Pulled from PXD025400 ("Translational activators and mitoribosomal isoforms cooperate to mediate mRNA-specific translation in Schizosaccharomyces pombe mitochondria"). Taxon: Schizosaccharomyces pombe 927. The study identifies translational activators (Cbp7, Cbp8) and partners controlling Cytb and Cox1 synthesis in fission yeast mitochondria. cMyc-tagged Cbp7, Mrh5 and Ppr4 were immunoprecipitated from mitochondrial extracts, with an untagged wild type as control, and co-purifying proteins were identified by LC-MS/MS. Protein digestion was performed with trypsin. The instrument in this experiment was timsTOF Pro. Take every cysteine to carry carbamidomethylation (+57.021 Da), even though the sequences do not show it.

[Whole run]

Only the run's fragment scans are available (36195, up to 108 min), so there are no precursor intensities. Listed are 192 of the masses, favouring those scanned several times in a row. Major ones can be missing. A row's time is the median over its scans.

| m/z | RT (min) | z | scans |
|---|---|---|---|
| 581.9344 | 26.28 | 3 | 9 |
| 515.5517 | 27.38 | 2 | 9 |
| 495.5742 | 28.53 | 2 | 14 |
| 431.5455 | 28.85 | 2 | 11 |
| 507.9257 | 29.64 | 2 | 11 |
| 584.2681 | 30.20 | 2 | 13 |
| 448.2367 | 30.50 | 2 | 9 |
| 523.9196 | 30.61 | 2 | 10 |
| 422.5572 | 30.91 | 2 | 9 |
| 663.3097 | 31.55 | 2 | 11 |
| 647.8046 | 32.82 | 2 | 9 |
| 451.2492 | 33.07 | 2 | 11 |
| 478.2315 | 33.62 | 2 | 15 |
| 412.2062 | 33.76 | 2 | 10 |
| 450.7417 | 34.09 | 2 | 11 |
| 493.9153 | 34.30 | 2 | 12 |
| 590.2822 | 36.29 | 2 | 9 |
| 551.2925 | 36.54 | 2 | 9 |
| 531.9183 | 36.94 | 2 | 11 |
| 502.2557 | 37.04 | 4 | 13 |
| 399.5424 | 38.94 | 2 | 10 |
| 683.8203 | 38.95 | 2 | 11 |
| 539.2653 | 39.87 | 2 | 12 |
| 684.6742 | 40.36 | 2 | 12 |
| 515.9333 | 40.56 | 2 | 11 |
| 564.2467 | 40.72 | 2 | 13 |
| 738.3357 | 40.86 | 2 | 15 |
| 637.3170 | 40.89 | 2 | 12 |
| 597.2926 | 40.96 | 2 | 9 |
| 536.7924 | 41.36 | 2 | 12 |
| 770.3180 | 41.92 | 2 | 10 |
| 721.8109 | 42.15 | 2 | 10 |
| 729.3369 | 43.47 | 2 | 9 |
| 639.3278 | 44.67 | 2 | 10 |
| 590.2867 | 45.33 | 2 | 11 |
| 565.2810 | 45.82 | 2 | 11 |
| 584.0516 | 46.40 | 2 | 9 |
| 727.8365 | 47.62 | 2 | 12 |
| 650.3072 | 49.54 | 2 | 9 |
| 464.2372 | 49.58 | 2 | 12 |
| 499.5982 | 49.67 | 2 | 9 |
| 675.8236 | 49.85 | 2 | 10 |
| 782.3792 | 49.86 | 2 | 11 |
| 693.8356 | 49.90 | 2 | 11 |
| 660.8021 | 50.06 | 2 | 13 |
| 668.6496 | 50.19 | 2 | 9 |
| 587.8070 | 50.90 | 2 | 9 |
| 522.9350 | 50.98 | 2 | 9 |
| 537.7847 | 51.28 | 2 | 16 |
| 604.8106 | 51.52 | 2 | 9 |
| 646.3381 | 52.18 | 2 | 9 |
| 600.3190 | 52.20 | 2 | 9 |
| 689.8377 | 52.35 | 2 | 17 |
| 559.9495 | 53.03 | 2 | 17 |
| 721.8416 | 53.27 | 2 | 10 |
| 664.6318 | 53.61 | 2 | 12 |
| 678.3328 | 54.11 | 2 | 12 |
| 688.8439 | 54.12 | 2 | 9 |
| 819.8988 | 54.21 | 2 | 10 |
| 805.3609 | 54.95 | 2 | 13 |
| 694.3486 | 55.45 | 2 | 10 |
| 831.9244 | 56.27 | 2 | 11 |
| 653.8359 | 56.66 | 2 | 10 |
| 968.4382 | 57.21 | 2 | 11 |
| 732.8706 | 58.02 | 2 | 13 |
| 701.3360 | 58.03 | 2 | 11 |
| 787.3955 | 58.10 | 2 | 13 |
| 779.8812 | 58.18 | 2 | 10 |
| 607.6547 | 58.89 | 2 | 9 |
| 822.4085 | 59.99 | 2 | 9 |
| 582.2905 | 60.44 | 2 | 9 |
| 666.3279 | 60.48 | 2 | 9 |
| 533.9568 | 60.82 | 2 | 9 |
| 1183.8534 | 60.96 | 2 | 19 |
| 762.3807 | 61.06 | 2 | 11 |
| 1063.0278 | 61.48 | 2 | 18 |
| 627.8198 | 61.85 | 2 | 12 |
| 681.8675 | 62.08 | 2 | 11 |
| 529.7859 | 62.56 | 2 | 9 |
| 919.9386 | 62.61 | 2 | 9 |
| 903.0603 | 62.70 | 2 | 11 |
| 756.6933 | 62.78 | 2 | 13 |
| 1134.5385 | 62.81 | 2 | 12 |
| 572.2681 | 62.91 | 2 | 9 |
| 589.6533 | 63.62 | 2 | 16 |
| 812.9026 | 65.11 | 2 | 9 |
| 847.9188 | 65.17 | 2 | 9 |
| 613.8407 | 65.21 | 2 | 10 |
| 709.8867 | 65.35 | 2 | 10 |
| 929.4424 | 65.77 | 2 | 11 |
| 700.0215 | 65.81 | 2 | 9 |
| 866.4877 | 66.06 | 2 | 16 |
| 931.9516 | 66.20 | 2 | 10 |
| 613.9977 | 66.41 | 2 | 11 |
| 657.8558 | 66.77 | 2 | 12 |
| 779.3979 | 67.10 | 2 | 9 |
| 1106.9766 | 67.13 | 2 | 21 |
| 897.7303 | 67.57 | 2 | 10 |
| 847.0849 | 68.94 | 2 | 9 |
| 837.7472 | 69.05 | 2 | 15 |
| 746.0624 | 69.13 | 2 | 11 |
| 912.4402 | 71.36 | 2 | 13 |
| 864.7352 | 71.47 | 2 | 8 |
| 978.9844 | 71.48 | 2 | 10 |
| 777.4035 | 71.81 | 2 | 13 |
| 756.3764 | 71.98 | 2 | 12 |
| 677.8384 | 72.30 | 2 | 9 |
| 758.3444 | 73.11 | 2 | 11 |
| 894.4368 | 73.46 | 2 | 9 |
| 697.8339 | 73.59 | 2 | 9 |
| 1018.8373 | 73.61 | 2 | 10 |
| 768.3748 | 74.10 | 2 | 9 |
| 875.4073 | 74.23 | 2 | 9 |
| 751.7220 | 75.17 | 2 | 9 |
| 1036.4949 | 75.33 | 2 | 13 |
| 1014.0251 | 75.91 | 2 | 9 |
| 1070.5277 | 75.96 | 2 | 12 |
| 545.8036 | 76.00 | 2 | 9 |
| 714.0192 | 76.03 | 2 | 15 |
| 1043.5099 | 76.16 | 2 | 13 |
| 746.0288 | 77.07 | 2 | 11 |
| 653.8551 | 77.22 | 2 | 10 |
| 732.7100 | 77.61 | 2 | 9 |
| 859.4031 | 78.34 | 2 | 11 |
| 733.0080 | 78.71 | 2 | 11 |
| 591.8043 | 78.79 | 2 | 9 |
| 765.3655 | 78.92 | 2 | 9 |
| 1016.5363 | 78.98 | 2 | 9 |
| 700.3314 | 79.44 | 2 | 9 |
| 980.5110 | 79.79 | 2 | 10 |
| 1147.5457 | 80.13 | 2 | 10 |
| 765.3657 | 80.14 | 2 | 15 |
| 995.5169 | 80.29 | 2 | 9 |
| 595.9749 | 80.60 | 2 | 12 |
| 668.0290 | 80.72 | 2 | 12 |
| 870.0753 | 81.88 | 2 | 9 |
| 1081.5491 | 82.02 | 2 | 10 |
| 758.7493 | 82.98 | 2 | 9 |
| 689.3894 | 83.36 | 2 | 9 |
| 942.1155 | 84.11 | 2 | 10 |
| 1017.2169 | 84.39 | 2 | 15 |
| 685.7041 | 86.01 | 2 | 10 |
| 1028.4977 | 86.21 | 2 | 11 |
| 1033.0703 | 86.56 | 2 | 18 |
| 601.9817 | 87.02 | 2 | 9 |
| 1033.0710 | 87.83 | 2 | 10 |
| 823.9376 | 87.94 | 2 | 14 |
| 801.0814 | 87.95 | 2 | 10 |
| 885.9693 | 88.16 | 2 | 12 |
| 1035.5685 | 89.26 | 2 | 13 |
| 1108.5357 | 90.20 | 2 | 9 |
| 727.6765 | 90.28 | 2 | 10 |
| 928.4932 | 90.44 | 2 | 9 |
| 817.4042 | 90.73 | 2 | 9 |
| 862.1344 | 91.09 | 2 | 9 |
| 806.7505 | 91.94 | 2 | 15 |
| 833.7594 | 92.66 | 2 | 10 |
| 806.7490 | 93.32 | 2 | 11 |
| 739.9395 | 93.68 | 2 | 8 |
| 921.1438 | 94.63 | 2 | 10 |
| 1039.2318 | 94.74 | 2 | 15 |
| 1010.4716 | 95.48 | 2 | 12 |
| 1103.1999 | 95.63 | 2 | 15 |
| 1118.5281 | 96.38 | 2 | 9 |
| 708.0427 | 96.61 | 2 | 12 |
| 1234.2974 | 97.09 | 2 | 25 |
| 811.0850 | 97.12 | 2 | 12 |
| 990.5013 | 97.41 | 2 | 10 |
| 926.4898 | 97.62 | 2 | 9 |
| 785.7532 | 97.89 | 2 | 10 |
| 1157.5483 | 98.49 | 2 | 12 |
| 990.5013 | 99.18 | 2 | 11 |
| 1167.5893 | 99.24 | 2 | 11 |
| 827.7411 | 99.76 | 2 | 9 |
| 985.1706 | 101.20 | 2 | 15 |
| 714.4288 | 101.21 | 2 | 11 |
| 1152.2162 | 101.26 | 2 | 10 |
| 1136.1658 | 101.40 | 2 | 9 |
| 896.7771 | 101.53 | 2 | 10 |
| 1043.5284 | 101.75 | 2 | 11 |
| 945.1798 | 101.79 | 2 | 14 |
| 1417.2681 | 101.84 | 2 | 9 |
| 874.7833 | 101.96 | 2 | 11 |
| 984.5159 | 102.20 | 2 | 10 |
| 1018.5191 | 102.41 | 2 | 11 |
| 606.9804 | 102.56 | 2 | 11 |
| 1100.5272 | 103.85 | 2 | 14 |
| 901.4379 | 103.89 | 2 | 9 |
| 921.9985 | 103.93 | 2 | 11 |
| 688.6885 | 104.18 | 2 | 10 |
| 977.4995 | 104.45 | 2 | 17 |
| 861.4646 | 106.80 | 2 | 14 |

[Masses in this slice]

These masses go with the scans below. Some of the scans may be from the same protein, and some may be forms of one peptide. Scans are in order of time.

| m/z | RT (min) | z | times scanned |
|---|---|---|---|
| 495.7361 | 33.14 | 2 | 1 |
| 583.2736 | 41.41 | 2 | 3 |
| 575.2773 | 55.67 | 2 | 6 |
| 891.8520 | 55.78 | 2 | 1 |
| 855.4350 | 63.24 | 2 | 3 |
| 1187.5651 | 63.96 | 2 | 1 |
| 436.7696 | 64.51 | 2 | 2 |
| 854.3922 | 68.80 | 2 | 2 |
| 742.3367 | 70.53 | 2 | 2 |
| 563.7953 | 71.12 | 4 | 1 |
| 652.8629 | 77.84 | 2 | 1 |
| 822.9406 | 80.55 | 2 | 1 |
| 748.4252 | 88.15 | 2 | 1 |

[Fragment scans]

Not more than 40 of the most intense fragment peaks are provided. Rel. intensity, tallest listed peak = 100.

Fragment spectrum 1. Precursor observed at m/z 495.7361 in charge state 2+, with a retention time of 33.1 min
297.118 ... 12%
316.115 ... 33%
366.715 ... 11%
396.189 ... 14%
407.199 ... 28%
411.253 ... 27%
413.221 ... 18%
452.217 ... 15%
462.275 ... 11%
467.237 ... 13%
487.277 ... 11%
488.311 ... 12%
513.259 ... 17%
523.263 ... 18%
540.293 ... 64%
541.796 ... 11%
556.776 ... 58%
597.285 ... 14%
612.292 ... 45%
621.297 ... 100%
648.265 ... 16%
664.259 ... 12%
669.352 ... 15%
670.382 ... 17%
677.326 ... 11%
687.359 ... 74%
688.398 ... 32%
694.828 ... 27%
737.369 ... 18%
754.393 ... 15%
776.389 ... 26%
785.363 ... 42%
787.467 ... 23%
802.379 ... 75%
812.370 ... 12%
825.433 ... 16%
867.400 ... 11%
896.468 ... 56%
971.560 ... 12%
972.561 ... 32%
Ions assigned:
y3 411.253
y4 540.293
y5 687.359
y6 802.379
y7++ 452.217
y4-NH3 523.263
y5-H2O 669.352
y6-NH3 785.363
Call: STDFEVHR
Match probability: 99%
Lower-ranked matches: none in contention
From: Dolichyl pyrophosphate Glc1Man9GlcNAc2 alpha-1,3-glucosyltransferase (alg8, Q10479)

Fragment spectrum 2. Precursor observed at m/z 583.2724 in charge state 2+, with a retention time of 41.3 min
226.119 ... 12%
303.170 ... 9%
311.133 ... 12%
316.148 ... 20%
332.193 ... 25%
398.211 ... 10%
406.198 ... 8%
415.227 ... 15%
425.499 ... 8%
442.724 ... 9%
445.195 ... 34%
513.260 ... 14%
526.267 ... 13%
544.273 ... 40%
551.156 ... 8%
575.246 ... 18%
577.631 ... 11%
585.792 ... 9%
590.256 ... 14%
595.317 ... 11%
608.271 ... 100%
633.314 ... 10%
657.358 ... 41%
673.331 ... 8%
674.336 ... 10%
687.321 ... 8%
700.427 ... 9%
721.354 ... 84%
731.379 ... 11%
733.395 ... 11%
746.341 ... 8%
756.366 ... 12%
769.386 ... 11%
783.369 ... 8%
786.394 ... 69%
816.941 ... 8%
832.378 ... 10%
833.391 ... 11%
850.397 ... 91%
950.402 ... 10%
Ions assigned:
y4 332.193
y6 608.271
y7 721.354
y8 850.397
b3 316.148
b4 445.195
b6 687.321
y6-CH4SO 544.273
y6-H2O 590.256
y7-CH4SO 657.358
y8-H2O 832.378
Call: SDIEIEM(+15.99)AGGK
Match probability: 99%
Lower-ranked matches: none in contention
From: High-affinity gluconate transporter ght3 (ght3, Q92339)

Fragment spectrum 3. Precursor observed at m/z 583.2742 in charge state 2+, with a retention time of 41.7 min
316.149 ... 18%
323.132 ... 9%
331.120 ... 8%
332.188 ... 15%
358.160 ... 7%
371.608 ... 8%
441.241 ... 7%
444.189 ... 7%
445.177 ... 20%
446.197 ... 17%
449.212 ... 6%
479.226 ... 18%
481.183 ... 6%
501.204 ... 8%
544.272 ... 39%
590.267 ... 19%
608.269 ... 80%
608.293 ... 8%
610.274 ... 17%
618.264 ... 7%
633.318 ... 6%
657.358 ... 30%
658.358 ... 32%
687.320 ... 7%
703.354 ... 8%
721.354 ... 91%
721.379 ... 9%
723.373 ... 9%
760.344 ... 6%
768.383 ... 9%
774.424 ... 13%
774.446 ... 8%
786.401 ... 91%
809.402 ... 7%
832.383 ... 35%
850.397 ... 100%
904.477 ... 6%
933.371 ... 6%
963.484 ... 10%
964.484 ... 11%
Same precursor as scan 2 and at about the same time. Shared peaks include scan 2's b3, b6, y4, y6, y7 and y8.
Ions assigned:
y4 332.188
y5 479.226
y6 608.269
y7 721.354
y8 850.397
y9 963.484
b3 316.149
b6 687.320
y6-CH4SO 544.272
y6-H2O 590.267
y7-CH4SO 657.358
y7-H2O 703.354
y8-CH4SO 786.401
y8-H2O 832.383
DIE internal 358.160
y9 iso1 964.484
Call: SDIEIEM(+15.99)AGGK
Match probability: 99%
Lower-ranked matches: none in contention
From: High-affinity gluconate transporter ght3 (ght3, Q92339)

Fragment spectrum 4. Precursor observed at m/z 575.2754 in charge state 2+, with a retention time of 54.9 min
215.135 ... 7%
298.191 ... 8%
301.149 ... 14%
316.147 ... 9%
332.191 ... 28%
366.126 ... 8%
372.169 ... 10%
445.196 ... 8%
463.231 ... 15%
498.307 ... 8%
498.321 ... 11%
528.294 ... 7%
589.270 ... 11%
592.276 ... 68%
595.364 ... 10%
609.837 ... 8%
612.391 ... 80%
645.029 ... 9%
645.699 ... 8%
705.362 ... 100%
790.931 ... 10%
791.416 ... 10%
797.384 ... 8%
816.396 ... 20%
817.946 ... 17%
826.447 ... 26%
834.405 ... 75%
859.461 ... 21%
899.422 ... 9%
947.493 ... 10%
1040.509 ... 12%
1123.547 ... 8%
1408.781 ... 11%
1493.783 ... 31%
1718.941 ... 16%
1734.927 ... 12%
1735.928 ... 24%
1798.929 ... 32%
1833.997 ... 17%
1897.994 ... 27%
Compared with scan 2, the neutral mass is about 15.99 Da lighter. Recurring here: that scan's b3, b4 and y4. Shifted by that mass: scan 2's y6 to 592.276, y7 to 705.362, y8 to 834.405.
Ions assigned:
y4 332.191
y5 463.231
y6 592.276
y7 705.362
y8 834.405
y9 947.493
b3 316.147
b4 445.196
y8-H2O 816.396
Call: SDIEIEMAGGK
Match probability: 99%
Lower-ranked matches: none in contention
From: High-affinity gluconate transporter ght3 (ght3, Q92339)

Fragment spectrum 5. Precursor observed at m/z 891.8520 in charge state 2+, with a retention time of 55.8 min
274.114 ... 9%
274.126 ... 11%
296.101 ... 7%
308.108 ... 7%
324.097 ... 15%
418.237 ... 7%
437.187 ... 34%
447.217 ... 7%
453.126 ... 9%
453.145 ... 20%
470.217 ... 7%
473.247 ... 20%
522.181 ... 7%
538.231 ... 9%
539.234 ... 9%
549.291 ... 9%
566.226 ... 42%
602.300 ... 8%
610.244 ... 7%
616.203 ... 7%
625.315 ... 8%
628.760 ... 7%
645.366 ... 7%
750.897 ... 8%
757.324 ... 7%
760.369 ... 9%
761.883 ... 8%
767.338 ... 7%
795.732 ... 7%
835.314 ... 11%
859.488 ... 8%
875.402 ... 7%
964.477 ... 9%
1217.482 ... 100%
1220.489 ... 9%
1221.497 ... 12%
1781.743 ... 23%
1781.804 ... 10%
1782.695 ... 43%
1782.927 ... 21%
Ions assigned:
y3 473.247
y9 1217.482
y12++ 835.314
b2 274.126
b3 437.187
b4 566.226
a4 538.231
precursor 1782.695
CYE internal 453.145
PCDNE internal 616.203
Call: ICYEPCDNEEYYK
Match probability: 90%
Lower-ranked matches: none in contention
From: Phosphatidylinositol 4-kinase lsb6 (lsb6, Q9UT42)

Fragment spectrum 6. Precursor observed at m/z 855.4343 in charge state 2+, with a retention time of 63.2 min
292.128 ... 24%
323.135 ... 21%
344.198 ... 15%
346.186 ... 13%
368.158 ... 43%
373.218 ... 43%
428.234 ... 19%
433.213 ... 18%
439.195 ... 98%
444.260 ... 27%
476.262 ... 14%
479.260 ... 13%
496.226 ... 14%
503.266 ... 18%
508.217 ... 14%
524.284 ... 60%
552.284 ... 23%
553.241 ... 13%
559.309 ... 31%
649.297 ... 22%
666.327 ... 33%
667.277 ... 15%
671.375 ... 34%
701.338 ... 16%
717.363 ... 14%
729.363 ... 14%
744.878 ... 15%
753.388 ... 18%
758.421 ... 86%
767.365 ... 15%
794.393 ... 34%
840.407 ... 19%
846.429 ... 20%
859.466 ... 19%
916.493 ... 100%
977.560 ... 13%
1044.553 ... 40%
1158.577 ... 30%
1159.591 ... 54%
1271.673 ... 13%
Ions assigned:
y3 373.218
y4 444.260
y6 671.375
y7 758.421
y8 859.466
y9 916.493
y10 1044.553
y11 1158.577
y12 1271.673
y14++ 753.388
b3 368.158
b4 439.195
b5 552.284
b6 666.327
b7 794.393
y14-NH3++ 744.878
b6-NH3 649.297
precursor-H2O++ 846.429
GYA internal 292.128
Call: FGYALNQGTSINAPTR
Match probability: 99%
Lower-ranked matches: none in contention
From: Dolichyl pyrophosphate Glc1Man9GlcNAc2 alpha-1,3-glucosyltransferase (alg8, Q10479)

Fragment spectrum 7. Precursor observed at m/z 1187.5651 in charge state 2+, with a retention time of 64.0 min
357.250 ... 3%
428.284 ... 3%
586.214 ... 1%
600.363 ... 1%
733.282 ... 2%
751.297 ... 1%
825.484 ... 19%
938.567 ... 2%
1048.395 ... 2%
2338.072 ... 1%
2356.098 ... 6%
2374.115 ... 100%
Ions assigned:
y3 357.250
y4 428.284
y6 600.363
y8 825.484
y9 938.567
b7 751.297
b6-H2O 586.214
b7-H2O 733.282
b10-NH3 1048.395
precursor 2374.115
Call: EGSDTNFQGENEQIPQATAPLK
Match probability: 90%
Lower-ranked matches: none in contention
From: Sad1-interacting factor 1 (sif1, O74843)

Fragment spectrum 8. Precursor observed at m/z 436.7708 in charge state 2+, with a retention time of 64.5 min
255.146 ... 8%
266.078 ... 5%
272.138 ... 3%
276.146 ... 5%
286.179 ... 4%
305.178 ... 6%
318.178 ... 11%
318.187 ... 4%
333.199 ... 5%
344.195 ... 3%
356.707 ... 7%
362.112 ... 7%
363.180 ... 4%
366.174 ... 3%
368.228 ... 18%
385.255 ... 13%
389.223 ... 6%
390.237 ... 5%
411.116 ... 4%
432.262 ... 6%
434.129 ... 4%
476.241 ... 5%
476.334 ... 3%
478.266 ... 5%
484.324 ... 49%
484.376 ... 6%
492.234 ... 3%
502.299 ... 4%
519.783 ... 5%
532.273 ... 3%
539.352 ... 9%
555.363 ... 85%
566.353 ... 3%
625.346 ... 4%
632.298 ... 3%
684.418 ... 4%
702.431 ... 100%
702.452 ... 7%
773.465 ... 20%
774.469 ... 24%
Ions assigned:
y3 385.255
y4 484.324
y5 555.363
y6 702.431
y7 773.465
b3 318.178
b4 389.223
y2-NH3 255.146
y3-NH3 368.228
Call: VAFAVLPR
Match probability: 99%
Lower-ranked matches: none in contention
From: Dolichyl pyrophosphate Glc1Man9GlcNAc2 alpha-1,3-glucosyltransferase (alg8, Q10479)

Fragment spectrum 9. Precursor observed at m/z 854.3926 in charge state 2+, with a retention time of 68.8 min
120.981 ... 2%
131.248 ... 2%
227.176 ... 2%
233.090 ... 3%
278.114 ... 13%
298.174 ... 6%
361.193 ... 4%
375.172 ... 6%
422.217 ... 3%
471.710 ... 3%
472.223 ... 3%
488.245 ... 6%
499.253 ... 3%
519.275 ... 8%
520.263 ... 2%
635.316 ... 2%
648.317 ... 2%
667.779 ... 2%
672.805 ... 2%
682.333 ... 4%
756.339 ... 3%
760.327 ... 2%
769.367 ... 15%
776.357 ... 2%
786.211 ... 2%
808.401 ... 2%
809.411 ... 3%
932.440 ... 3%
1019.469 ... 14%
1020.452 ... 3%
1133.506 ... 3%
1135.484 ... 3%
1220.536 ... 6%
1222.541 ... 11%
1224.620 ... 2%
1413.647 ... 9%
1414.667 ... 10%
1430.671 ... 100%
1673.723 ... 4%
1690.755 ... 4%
Ions assigned:
y2 361.193
y4 519.275
y5 682.333
y6 769.367
y7 932.440
y8 1019.469
y9 1133.506
y10 1220.536
y12 1430.671
b2 278.114
b3 375.172
b4 488.245
b7 776.357
y12-NH3 1413.647
PISNS internal 499.253
Call: YNPISNSYSYSAWR
Match probability: 99%
Lower-ranked matches: none in contention
From: High-affinity gluconate transporter ght3 (ght3, Q92339)

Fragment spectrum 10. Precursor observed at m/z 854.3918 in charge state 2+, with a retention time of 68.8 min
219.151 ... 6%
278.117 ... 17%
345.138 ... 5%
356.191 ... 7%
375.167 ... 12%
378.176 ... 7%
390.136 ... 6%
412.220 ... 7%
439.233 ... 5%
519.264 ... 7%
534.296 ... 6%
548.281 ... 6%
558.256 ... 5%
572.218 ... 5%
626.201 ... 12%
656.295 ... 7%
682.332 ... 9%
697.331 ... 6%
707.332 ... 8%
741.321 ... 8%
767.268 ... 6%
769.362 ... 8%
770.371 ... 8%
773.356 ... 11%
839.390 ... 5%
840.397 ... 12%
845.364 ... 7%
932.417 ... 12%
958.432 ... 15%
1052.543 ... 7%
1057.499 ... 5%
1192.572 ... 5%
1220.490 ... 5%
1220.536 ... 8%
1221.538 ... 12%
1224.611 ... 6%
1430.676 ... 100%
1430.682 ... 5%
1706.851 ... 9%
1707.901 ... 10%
Same precursor as scan 9 and at about the same time. Recurring here: that scan's b2, b3, y4, y5, y6, y10 and y12.
Ions assigned:
y4 519.264
y5 682.332
y6 769.362
y7 932.417
y10 1220.536
y12 1430.676
b2 278.117
b3 375.167
y12-NH3++ 707.332
b5-NH3 558.256
NPIS internal 412.220
y10 iso1 1221.538
Call: YNPISNSYSYSAWR
Match probability: 99%
Lower-ranked matches: none in contention
From: High-affinity gluconate transporter ght3 (ght3, Q92339)

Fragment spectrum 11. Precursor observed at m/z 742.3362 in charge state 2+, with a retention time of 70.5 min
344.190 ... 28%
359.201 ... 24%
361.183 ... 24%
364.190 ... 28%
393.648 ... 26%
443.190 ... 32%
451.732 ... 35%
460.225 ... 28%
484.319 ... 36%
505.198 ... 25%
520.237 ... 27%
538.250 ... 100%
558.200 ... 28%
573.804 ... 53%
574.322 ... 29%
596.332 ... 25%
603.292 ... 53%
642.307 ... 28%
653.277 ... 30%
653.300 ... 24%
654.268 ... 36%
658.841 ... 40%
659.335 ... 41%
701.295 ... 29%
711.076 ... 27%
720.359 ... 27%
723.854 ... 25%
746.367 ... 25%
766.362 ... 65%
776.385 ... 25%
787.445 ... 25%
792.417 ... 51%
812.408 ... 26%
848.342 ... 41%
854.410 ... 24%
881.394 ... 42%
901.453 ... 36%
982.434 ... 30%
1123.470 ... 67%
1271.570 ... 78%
Ions assigned:
y4 538.250
y5 653.277
y6 766.362
y7 881.394
y9 1123.470
b3 361.183
b5 603.292
y4-H2O 520.237
b6-NH3 701.295
Call: NVFNQDLDFDEK
Match probability: 90%
Lower-ranked matches: none in contention
From: Phosphatidylinositol 4-kinase lsb6 (lsb6, Q9UT42)

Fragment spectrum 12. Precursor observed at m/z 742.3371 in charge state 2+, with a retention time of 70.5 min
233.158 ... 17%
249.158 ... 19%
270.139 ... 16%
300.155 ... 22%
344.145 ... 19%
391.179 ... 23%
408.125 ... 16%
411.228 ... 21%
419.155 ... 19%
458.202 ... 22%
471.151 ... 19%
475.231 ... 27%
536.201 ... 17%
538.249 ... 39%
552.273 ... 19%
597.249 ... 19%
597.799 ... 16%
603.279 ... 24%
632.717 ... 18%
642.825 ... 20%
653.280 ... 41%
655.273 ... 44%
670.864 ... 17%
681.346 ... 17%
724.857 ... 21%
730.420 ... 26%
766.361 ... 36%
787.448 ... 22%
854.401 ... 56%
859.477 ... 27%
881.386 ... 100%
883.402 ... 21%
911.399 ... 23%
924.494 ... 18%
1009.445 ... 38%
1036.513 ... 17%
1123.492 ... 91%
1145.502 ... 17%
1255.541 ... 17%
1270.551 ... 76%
The same precursor as scan 11 and at about the same time. Shared peaks include that scan's b5, y4, y5, y6, y7 and y9.
Ions assigned:
y3 391.179
y4 538.249
y5 653.280
y6 766.361
y7 881.386
y8 1009.445
y9 1123.492
y10 1270.551
b4 475.231
b5 603.279
b4-NH3 458.202
DLD internal 344.145
Call: NVFNQDLDFDEK
Match probability: 99%
Lower-ranked matches: none in contention
From: Phosphatidylinositol 4-kinase lsb6 (lsb6, Q9UT42)

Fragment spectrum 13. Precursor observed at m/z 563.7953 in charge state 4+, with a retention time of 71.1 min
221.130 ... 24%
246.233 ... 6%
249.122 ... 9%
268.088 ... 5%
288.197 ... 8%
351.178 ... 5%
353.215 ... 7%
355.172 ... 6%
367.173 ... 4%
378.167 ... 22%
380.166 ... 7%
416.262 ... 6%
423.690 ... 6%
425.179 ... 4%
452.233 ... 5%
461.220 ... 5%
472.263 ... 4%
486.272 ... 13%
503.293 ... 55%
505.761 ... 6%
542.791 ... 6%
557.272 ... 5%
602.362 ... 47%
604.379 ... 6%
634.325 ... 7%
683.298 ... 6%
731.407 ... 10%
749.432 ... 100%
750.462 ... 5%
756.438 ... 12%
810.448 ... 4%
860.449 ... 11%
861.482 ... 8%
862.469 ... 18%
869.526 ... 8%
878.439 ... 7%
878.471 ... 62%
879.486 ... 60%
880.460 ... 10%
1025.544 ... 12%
Ions assigned: no assignments
Call: unassigned

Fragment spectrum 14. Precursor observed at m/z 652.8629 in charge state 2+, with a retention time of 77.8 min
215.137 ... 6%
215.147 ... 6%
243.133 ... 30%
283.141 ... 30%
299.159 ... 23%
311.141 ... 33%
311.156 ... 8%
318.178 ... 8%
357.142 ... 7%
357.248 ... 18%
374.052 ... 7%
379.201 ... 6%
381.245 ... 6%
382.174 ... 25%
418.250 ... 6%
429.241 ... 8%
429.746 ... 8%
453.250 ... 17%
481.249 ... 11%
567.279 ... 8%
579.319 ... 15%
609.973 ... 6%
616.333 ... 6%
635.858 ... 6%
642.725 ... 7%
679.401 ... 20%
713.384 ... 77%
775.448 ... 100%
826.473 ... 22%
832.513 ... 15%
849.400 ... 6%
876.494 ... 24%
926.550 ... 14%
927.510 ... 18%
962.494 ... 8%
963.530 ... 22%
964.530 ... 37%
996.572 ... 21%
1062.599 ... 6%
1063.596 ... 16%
Ions assigned:
y5 579.319
y7 775.448
y8 876.494
y9 963.530
y10 1062.599
b2 243.133
b4 429.241
y3-NH3 418.250
y8-H2O++ 429.746
a2 215.137
Call: IEVSTPVSGFLR
Match probability: 90%
Lower-ranked matches: none in contention
From: GPI transamidase component GAB1 homolog (SPAC1952.01, O13883)
Apparently also in the isolation window: YFAVIPDGSPLK/2 at m/z 653.85, with b2 311.141, y3 357.248, b4 481.249, y6 616.333, y7 713.384, y8 826.473, y10 996.572

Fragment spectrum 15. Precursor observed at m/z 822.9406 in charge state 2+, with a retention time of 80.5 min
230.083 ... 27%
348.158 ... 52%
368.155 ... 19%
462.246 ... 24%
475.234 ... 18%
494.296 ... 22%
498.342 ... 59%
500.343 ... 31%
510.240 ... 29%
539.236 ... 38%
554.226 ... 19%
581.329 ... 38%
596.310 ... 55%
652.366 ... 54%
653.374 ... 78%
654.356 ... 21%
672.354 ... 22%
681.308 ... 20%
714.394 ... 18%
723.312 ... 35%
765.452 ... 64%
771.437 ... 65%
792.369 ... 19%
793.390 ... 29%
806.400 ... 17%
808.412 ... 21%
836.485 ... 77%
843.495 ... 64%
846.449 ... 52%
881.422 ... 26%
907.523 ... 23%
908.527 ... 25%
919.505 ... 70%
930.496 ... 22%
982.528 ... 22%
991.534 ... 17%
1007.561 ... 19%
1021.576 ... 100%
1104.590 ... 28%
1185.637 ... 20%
Ions assigned:
y4 494.296
y5 581.329
y6 652.366
y7 765.452
y8 836.485
y9 907.523
y10 1021.576
b3 348.158
y9 iso1 908.527
Call: LSM(+15.99)LYNAAIASTFVK
Match probability: 99%
Lower-ranked matches: none in contention
From: Dolichyl pyrophosphate Glc1Man9GlcNAc2 alpha-1,3-glucosyltransferase (alg8, Q10479)

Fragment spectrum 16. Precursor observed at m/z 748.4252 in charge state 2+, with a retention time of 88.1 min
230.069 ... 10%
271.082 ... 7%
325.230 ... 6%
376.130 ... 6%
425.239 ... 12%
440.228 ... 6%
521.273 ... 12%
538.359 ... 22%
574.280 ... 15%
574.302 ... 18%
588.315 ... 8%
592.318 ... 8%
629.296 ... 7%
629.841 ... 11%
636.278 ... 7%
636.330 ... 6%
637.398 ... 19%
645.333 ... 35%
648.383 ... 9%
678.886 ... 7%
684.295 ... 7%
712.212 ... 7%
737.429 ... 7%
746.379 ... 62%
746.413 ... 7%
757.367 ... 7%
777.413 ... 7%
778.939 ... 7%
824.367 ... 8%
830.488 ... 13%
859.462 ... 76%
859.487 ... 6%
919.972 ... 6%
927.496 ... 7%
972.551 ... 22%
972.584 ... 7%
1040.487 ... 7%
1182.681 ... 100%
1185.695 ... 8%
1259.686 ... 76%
Ions assigned:
y5 574.302
y6 645.333
y7 746.379
y8 859.462
y9 972.551
y11 1182.681
y12++ 648.383
b6 637.398
PLLLT internal 538.359
Call: EAIPLLLTAVNEGR
Match probability: 99%
Lower-ranked matches: none in contention
From: Multifunctional protein ura1 (ura1, Q09794)

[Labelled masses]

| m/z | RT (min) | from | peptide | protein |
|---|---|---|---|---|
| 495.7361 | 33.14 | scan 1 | STDFEVHR | alg8 |
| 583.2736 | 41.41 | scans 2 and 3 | SDIEIEM(+15.99)AGGK | ght3 |
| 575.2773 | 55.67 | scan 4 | SDIEIEMAGGK | ght3 |
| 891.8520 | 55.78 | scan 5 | ICYEPCDNEEYYK | lsb6 |
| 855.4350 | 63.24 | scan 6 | FGYALNQGTSINAPTR | alg8 |
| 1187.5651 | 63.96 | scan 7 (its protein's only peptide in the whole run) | EGSDTNFQGENEQIPQATAPLK | sif1 (rests on one peptide) |
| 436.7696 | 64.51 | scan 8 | VAFAVLPR | alg8 |
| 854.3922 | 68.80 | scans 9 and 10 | YNPISNSYSYSAWR | ght3 |
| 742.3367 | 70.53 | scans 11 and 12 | NVFNQDLDFDEK | lsb6 |
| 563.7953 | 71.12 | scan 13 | not assigned | - |
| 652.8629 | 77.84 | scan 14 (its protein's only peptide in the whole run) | IEVSTPVSGFLR | SPAC1952.01 (rests on one peptide) |
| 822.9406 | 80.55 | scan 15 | LSM(+15.99)LYNAAIASTFVK | alg8 |
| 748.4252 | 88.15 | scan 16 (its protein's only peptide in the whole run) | EAIPLLLTAVNEGR | ura1 (rests on one peptide) |

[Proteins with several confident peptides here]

- Scans 1, 6, 8 and 15: 4 peptides of Dolichyl pyrophosphate Glc1Man9GlcNAc2 alpha-1,3-glucosyltransferase (alg8, Q10479). These scans cover residues 4-18, 27-34 and 277-300 of its 501 residues.
- Scans 2, 3, 4, 9 and 10: 2 peptides of High-affinity gluconate transporter ght3 (ght3, Q92339). These scans cover residues 44-57 and 241-251 of its 555 residues.
- Scans 5, 11 and 12: 2 peptides of Phosphatidylinositol 4-kinase lsb6 (lsb6, Q9UT42). These scans cover residues 359-371 and 470-481 of its 624 residues.